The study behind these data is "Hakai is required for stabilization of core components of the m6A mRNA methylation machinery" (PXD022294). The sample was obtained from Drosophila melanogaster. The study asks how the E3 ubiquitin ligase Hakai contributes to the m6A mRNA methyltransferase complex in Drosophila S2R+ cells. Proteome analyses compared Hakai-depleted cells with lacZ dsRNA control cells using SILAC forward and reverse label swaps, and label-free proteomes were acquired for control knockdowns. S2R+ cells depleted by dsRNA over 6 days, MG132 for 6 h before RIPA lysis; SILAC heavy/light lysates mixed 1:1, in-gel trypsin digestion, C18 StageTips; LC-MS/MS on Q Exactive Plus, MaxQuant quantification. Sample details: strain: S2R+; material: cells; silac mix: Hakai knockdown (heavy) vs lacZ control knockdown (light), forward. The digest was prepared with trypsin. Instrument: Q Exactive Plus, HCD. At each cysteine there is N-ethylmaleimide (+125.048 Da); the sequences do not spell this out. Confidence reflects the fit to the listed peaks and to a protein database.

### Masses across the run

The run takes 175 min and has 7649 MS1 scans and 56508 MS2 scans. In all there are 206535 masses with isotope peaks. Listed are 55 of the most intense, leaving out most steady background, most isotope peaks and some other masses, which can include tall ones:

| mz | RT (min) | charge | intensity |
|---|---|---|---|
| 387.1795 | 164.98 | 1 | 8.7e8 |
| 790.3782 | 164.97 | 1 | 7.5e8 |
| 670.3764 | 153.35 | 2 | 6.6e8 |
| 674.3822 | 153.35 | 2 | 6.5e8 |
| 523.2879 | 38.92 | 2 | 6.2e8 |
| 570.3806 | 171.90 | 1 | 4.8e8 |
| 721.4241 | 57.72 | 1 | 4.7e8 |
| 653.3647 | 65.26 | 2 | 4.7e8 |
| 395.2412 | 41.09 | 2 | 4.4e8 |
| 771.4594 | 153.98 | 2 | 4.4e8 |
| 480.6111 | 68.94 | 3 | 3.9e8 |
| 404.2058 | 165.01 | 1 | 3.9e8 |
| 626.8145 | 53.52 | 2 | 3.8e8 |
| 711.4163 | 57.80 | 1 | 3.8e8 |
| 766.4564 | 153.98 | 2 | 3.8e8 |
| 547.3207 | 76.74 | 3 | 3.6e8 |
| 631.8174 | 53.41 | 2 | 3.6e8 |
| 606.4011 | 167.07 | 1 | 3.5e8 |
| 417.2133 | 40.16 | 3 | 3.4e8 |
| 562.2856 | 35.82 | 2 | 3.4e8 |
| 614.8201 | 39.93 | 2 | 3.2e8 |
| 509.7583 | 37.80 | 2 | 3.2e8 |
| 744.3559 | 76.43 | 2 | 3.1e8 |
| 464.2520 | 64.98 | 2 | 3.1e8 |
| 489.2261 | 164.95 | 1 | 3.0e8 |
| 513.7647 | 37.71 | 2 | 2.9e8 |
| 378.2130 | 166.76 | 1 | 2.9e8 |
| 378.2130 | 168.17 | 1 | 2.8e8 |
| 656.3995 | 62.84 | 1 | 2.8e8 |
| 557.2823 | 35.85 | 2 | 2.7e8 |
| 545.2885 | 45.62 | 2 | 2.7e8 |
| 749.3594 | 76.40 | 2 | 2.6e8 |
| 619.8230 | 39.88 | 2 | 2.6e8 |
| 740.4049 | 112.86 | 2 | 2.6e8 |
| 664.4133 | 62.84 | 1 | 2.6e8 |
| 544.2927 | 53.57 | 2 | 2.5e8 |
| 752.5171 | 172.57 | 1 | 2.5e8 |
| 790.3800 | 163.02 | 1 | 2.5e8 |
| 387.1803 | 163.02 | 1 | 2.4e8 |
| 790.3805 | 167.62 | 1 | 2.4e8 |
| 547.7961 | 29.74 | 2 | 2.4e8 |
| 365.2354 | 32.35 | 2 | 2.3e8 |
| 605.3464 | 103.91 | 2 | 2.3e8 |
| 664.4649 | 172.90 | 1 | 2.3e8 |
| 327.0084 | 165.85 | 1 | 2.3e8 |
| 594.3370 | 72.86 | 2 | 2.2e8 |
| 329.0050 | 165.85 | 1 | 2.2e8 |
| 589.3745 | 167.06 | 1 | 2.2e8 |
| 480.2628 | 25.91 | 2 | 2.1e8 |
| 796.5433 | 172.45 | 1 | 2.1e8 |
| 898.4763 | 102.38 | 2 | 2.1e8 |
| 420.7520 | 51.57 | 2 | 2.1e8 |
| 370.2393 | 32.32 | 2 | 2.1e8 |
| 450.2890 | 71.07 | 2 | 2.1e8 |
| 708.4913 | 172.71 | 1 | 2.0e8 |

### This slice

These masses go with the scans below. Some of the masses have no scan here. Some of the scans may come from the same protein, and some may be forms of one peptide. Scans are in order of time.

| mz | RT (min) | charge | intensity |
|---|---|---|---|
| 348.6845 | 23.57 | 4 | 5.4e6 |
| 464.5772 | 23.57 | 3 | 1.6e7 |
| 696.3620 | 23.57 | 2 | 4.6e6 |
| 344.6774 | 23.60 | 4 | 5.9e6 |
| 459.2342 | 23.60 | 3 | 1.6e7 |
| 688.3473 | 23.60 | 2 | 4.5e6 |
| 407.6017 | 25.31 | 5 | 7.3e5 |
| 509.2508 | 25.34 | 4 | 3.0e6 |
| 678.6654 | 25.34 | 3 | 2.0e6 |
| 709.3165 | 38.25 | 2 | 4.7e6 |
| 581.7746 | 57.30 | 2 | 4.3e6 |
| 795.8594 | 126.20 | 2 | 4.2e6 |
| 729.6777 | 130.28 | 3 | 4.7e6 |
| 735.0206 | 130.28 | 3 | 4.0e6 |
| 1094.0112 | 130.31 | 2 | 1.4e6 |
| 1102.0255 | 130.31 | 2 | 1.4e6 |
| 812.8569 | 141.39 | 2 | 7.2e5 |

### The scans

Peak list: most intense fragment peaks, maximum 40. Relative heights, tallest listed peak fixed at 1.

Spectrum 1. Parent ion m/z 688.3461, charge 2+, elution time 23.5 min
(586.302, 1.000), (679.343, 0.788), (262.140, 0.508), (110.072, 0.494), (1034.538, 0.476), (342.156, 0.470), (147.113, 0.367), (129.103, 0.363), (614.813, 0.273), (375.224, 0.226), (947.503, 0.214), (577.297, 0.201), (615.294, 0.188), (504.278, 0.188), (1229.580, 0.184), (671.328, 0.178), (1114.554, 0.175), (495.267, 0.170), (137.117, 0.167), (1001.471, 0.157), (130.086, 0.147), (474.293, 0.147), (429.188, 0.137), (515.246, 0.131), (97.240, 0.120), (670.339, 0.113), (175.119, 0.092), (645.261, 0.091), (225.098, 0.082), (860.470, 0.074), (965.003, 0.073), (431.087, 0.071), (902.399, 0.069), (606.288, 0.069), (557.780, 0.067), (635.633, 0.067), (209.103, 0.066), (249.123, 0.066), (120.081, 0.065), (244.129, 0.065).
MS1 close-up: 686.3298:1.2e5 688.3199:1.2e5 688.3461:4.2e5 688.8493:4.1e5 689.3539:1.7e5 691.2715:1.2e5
Assignments:
immonium H: 110.072
immonium F: 120.081
y1-H2O: 129.103
y1-NH3: 130.086
y1: 147.113
internal HS: 225.098
y2-H2O: 244.129
y2: 262.140
b3: 342.156
y3: 375.224
b4: 429.188
y4: 474.293
b10++: 557.780
y10-H2O++: 577.297
y10++: 586.302
b11-H2O++: 606.288
y11++: 614.813
b11++: 615.294
b6: 645.261
p-H2O++: 679.343
y7: 860.470
b8: 902.399
y8: 947.503
b9: 1001.471
y9: 1034.538
b10: 1114.554
b11: 1229.580
Rank 1: FGHSSEKEVLDK (prob. 0.99)

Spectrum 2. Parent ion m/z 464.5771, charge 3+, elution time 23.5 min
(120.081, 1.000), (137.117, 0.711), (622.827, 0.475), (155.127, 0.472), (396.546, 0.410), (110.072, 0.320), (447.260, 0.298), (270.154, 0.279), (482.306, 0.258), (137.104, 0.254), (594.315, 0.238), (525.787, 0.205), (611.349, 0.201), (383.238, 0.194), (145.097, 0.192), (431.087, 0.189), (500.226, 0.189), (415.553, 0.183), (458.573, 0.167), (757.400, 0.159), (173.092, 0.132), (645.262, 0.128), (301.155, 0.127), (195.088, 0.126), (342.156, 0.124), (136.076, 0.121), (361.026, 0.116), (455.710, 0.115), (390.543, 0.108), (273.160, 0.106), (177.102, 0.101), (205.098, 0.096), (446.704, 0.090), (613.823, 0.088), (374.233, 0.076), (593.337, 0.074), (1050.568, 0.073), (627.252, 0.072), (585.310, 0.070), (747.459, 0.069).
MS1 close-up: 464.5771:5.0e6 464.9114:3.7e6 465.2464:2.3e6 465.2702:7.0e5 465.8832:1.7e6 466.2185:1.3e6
Compared with scan 1, this peptide measures about 16.03 Da heavier. Shared peaks include scan 1's b3 and b6. Moved by the same mass, divided by the ion's charge: that scan's y9 to 1050.568, y10++ to 594.315, y11++ to 622.827.
Assignments:
immonium H: 110.072
immonium F: 120.081
y1-H2O: 137.117
y1: 155.127
a2: 177.102
internal GH: 195.088
b2: 205.098
y2: 270.154
b3: 342.156
y6++: 374.233
y3: 383.238
y10+++: 396.546
y11+++: 415.553
b8-H2O++: 446.704
b8++: 455.710
p-H2O+++: 458.573
y4: 482.306
y9++: 525.787
y10-H2O++: 585.310
y5-H2O: 593.337
y10++: 594.315
y5: 611.349
y11-H2O++: 613.823
y11++: 622.827
b6-H2O: 627.252
b6: 645.262
y6: 747.459
y9: 1050.568
Rank 1: FGHSSEK[Label:13C(6)15N(2)]EVLDK[Label:13C(6)15N(2)] (prob. 0.99)

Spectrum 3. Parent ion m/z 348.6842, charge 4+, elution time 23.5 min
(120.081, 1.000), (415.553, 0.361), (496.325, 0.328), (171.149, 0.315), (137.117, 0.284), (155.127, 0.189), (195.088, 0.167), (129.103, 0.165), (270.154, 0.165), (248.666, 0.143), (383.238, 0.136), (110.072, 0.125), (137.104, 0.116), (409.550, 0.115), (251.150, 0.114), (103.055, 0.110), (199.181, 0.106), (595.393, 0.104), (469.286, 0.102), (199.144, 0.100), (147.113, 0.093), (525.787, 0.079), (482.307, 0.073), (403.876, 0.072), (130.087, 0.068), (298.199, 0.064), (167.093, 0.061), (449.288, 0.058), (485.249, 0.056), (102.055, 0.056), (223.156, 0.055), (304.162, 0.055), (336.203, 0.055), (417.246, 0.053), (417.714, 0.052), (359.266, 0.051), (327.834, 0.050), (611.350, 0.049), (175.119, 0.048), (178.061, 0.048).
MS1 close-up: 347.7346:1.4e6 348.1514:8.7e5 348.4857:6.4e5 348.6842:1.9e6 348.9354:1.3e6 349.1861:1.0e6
The same neutral mass as scan 2, in a different charge state and at about the same time. The peaks in common include scan 2's y1, y2, y3, y4, y5, y9++ and y11+++.
Assignments:
immonium E: 102.055
immonium H: 110.072
immonium F: 120.081
y1-H2O: 137.117
y1: 155.127
internal GH-CO: 167.093
internal GH: 195.088
y2: 270.154
y3: 383.238
y11+++: 415.553
y4: 482.307
y9++: 525.787
y5: 611.350
Rank 1: FGHSSEK[Label:13C(6)15N(2)]EVLDK[Label:13C(6)15N(2)] (prob. 0.99)

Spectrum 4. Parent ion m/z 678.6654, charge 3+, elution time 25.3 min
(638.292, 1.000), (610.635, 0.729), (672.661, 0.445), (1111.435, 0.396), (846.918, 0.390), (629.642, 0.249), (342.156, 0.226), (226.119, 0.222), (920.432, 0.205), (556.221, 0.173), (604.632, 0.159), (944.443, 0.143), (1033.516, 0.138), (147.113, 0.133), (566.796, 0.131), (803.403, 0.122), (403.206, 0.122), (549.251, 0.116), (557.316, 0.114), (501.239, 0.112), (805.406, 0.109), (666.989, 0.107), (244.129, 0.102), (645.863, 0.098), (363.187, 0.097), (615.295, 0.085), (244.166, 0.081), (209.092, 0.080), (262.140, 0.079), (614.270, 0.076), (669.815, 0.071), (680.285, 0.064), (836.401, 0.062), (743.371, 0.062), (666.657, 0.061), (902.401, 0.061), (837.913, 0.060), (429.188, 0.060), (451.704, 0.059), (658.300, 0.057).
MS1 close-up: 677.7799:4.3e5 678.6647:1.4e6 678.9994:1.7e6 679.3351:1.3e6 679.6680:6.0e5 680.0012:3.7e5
Compared with scan 1, the neutral mass is about 658.30 Da heavier. The peaks in common include scan 1's b3, b4, b8, b11++, y1 and y2. Shifted by that mass: scan 1's y3 to 1033.516 (y9 here).
Assignments:
y1: 147.113
y2-H2O: 244.129
y2: 262.140
b3: 342.156
y3: 363.187
y7++: 403.206
b4: 429.188
b8++: 451.704
b9++: 501.239
y5: 549.251
y10++: 566.796
y16+++: 610.635
b11++: 615.295
y17+++: 629.642
p-H2O+++: 672.661
b13++: 743.371
y14++: 803.403
y7: 805.406
b15++: 836.401
y15-H2O++: 837.913
y15++: 846.918
b8: 902.401
y8: 920.432
b17++: 944.443
y9: 1033.516
Rank 1: FGHSSEKEVLDKQGETDK (prob. 0.99)

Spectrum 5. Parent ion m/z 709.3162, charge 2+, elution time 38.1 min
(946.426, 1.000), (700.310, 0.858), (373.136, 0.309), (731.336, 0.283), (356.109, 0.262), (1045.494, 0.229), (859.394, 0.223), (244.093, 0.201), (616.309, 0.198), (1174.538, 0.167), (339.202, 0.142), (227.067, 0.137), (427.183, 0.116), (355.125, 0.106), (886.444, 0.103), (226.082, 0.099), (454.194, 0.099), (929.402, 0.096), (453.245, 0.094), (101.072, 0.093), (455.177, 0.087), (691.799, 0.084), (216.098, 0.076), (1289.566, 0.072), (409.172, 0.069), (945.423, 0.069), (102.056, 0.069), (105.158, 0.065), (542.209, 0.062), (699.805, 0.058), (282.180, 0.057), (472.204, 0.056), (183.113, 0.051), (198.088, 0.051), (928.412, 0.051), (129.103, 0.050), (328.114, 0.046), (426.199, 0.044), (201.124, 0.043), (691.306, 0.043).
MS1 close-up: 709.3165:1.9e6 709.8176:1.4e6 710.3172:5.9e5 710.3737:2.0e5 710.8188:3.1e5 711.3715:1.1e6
Assignments:
a1: 101.072
immonium E: 102.056
a2: 216.098
b2-H2O: 226.082
b2-NH3: 227.067
b2: 244.093
y2: 282.180
y3: 339.202
b3-H2O: 355.125
b3-NH3: 356.109
b3: 373.136
y4: 453.245
b4-H2O: 454.194
b4-NH3: 455.177
b4: 472.204
b5-NH3: 542.209
y5: 616.309
p-H2O++: 700.310
y6: 731.336
y7: 859.394
y8-H2O: 928.412
y8-NH3: 929.402
y8: 946.426
y9: 1045.494
y10: 1174.538
y11: 1289.566
Rank 1: QDEVSQDYNGPR[Label:13C(6)15N(4)] (prob. 0.99)

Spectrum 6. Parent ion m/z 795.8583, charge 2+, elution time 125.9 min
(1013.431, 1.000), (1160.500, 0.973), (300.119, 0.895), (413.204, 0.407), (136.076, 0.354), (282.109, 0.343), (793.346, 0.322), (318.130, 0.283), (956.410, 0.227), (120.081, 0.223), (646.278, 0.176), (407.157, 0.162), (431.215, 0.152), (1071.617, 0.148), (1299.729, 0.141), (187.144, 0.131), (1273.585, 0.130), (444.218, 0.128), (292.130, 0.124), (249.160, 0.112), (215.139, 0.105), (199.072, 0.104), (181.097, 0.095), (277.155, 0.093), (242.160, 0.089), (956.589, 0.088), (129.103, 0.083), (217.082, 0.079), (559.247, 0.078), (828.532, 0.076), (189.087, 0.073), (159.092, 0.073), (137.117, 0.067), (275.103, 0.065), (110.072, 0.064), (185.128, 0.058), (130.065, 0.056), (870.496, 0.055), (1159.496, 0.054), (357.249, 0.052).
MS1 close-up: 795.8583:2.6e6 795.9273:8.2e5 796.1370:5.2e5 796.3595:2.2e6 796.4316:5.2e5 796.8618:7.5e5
Assignments:
immonium F: 120.081
immonium Y: 136.076
y1-H2O: 137.117
internal TL-CO: 187.144
a2: 189.087
b2-H2O: 199.072
internal TL: 215.139
b2: 217.082
y2: 242.160
b3-H2O: 300.119
b3: 318.130
b4-H2O: 413.204
b4: 431.215
y4: 444.218
y5: 559.247
y6: 646.278
y7: 793.346
y8: 956.410
y9: 1013.431
y10: 1160.500
y11: 1273.585
Rank 1: DTTLFGYFSDSDSK[Label:13C(6)15N(2)] (prob. 0.99)

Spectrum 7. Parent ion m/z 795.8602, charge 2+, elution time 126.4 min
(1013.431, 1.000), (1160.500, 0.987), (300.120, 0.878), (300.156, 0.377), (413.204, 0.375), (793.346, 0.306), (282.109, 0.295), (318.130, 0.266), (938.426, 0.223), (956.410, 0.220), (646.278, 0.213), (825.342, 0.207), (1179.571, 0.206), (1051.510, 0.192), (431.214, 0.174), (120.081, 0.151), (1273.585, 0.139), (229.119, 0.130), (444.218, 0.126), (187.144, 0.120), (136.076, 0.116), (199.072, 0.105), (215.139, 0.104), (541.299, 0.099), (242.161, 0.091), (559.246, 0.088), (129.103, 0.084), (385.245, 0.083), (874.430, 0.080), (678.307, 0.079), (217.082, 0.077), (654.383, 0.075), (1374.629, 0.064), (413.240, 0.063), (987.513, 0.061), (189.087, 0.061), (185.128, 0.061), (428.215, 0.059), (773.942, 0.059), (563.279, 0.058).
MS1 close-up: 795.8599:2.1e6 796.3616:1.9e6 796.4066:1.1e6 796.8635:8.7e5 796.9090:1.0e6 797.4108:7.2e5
Same precursor as scan 6 and at about the same time. Shared peaks include that scan's y4, y5, y6, y7, y8, y9, y10 and y11.
Assignments:
immonium F: 120.081
immonium Y: 136.076
internal TL-CO: 187.144
a2: 189.087
b2-H2O: 199.072
internal TL: 215.139
b2: 217.082
y2: 242.161
b3-H2O: 300.120
b3: 318.130
b4-H2O: 413.204
b4: 431.214
y4: 444.218
y5: 559.246
y6: 646.278
y7: 793.346
y8: 956.410
y9: 1013.431
y10: 1160.500
y11: 1273.585
y12: 1374.629
Rank 1: DTTLFGYFSDSDSK[Label:13C(6)15N(2)] (prob. 0.99)

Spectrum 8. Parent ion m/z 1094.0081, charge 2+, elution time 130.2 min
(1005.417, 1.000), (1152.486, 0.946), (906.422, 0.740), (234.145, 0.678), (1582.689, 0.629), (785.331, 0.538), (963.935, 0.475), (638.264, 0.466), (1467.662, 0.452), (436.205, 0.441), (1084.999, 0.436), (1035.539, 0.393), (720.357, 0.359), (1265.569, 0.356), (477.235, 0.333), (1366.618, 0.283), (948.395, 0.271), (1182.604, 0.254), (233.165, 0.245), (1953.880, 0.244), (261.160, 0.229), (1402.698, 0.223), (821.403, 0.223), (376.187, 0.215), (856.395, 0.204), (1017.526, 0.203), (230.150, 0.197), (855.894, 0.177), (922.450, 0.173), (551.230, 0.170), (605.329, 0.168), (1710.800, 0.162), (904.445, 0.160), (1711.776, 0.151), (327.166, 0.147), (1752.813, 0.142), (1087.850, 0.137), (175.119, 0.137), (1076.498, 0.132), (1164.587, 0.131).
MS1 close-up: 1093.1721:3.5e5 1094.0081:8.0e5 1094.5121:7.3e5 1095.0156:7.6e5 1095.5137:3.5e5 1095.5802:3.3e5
Assignments:
internal TK: 230.150
a2: 233.165
y2: 234.145
b2: 261.160
b3: 376.187
y4: 436.205
b4: 477.235
y5: 551.230
b5: 605.329
y6: 638.264
b6: 720.357
y7: 785.331
b7: 821.403
y15++: 855.894
y15++ 13C: 856.395
b8-H2O: 904.445
y16++: 906.422
b8: 922.450
y8: 948.395
y17++: 963.935
y9: 1005.417
b9-H2O: 1017.526
b9: 1035.539
p-H2O++: 1084.999
y10: 1152.486
b10-H2O: 1164.587
b10: 1182.604
y11: 1265.569
y12: 1366.618
b12: 1402.698
y13: 1467.662
y14: 1582.689
y15: 1710.800
b17: 1953.880
Rank 1: FLDTKDTTLFGYFSDSDSK (prob. 0.99)

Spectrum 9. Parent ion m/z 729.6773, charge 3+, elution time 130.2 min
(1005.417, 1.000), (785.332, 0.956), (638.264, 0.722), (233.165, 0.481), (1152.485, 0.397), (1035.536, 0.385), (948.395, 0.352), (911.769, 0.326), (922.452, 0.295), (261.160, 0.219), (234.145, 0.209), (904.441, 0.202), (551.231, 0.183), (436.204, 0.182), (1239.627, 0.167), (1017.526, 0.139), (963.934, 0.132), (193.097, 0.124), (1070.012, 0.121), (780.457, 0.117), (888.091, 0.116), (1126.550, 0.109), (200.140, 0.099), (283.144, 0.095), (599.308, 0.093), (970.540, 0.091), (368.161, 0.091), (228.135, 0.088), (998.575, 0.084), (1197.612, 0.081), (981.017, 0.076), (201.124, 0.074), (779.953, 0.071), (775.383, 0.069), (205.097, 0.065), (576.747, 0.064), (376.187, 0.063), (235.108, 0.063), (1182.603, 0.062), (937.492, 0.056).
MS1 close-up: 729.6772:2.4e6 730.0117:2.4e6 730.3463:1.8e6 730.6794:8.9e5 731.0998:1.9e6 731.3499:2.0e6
Same neutral mass as scan 8, in a different charge state and at about the same time. Recurring here: that scan's y4, y5, y6, y7, y8, y9, y10 and y17++.
Assignments:
internal FG: 205.097
a2: 233.165
y2: 234.145
internal FS: 235.108
b2: 261.160
internal FGY: 368.161
b3: 376.187
y4: 436.204
y5: 551.231
y10++: 576.747
y6: 638.264
b13++: 775.383
y7: 785.332
b8-H2O: 904.441
b8: 922.452
y8: 948.395
y17++: 963.934
y9: 1005.417
b9-H2O: 1017.526
b9: 1035.536
y10: 1152.485
b10: 1182.603
b11: 1239.627
Rank 1: FLDTKDTTLFGYFSDSDSK (prob. 0.99)

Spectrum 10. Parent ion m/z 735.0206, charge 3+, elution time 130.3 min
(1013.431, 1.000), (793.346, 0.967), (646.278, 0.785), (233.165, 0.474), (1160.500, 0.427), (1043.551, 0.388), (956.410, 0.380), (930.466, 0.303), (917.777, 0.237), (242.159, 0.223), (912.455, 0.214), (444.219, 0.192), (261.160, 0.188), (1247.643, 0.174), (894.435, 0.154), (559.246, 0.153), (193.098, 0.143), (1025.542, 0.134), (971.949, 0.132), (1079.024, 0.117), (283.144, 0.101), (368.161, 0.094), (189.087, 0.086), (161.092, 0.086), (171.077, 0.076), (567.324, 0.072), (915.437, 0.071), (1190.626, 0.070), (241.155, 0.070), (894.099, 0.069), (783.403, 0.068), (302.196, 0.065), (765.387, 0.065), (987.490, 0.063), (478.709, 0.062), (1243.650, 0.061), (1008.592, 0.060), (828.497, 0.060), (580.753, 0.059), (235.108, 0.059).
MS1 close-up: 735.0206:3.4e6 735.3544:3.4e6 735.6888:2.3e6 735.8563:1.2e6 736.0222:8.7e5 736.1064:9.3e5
Against scan 7, the neutral mass is about 612.33 Da heavier. Shared peaks include scan 7's y2, y4, y5, y6, y7, y8, y9 and y10. Moved by the same mass: that scan's b3 to 930.466 (b8 here), b4 to 1043.551 (b9 here).
Assignments:
a2: 233.165
internal FS: 235.108
y2: 242.159
b2: 261.160
internal FGY: 368.161
y4: 444.219
y8++: 478.709
y5: 559.246
y10++: 580.753
y6: 646.278
y7: 793.346
b8-H2O: 912.455
b8: 930.466
y8: 956.410
y17++: 971.949
y9: 1013.431
b9-H2O: 1025.542
b9: 1043.551
y10: 1160.500
b10: 1190.626
b11: 1247.643
Rank 1: FLDTK[Label:13C(6)15N(2)]DTTLFGYFSDSDSK[Label:13C(6)15N(2)] (prob. 0.99)

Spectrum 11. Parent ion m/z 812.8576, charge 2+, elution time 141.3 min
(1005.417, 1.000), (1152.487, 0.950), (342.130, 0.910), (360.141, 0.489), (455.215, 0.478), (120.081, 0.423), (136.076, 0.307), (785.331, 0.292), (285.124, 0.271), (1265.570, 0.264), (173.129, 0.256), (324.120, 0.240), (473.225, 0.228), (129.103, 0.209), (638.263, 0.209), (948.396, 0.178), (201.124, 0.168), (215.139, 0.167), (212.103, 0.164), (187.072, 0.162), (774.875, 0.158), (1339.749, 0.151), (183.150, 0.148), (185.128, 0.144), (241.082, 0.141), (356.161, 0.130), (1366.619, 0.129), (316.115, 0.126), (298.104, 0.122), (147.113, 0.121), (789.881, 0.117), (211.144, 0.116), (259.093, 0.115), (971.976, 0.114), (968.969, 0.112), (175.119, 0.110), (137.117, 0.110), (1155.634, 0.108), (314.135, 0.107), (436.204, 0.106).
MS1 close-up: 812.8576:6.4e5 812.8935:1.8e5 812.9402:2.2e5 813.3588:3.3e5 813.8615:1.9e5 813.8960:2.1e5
Compared with scan 8, this peptide measures about 562.30 Da lighter. Recurring here: scan 8's y4, y6, y7, y8, y9, y10, y11 and y12. Shifted by that mass: that scan's b8 to 360.141 (b3 here).
Assignments:
immonium F: 120.081
y1-H2O: 129.103
immonium Y: 136.076
y1: 147.113
internal TL: 215.139
b2-H2O: 241.082
b2: 259.093
b3-H2O: 342.130
b3: 360.141
y4: 436.204
b4-H2O: 455.215
b4: 473.225
y6: 638.263
y7: 785.331
y8: 948.396
y9: 1005.417
y10: 1152.487
y11: 1265.570
y12: 1366.619
Rank 1: [Acetyl]-DTTLFGYFSDSDSK (prob. 0.85)

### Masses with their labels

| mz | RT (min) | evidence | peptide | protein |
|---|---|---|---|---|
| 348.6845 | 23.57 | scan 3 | FGHSSEK[Label:13C(6)15N(2)]EVLDK[Label:13C(6)15N(2)] | ERp60 |
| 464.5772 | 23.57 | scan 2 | FGHSSEK[Label:13C(6)15N(2)]EVLDK[Label:13C(6)15N(2)] | ERp60 |
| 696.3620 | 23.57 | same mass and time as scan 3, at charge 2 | FGHSSEK[Label:13C(6)15N(2)]EVLDK[Label:13C(6)15N(2)] | ERp60 |
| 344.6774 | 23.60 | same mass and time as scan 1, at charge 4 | FGHSSEKEVLDK | ERp60 |
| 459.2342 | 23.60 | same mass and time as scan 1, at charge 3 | FGHSSEKEVLDK | ERp60 |
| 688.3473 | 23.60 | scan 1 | FGHSSEKEVLDK | ERp60 |
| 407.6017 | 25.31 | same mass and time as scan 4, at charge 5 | FGHSSEKEVLDKQGETDK | ERp60 |
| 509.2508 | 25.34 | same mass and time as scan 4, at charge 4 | FGHSSEKEVLDKQGETDK | ERp60 |
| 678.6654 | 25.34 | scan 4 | FGHSSEKEVLDKQGETDK | ERp60 |
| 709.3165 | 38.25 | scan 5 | QDEVSQDYNGPR[Label:13C(6)15N(4)] | ERp60 |
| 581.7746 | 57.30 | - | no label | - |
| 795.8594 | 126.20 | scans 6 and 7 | DTTLFGYFSDSDSK[Label:13C(6)15N(2)] | ERp60 |
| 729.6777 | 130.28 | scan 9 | FLDTKDTTLFGYFSDSDSK | ERp60 |
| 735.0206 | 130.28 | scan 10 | FLDTK[Label:13C(6)15N(2)]DTTLFGYFSDSDSK[Label:13C(6)15N(2)] | ERp60 |
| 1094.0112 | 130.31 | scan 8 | FLDTKDTTLFGYFSDSDSK | ERp60 |
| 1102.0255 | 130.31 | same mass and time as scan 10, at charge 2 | FLDTK[Label:13C(6)15N(2)]DTTLFGYFSDSDSK[Label:13C(6)15N(2)] | ERp60 |
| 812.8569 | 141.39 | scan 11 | [Acetyl]-DTTLFGYFSDSDSK | ERp60 |

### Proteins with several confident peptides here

- Scans 1, 2, 3, 4, 5, 6, 7, 8, 9, 10 and 11: 5 peptides of Protein disulfide-isomerase (ERp60, Q3YMU0). These scans cover residues 106-117, 146-164 and 182-199 of its 489 residues.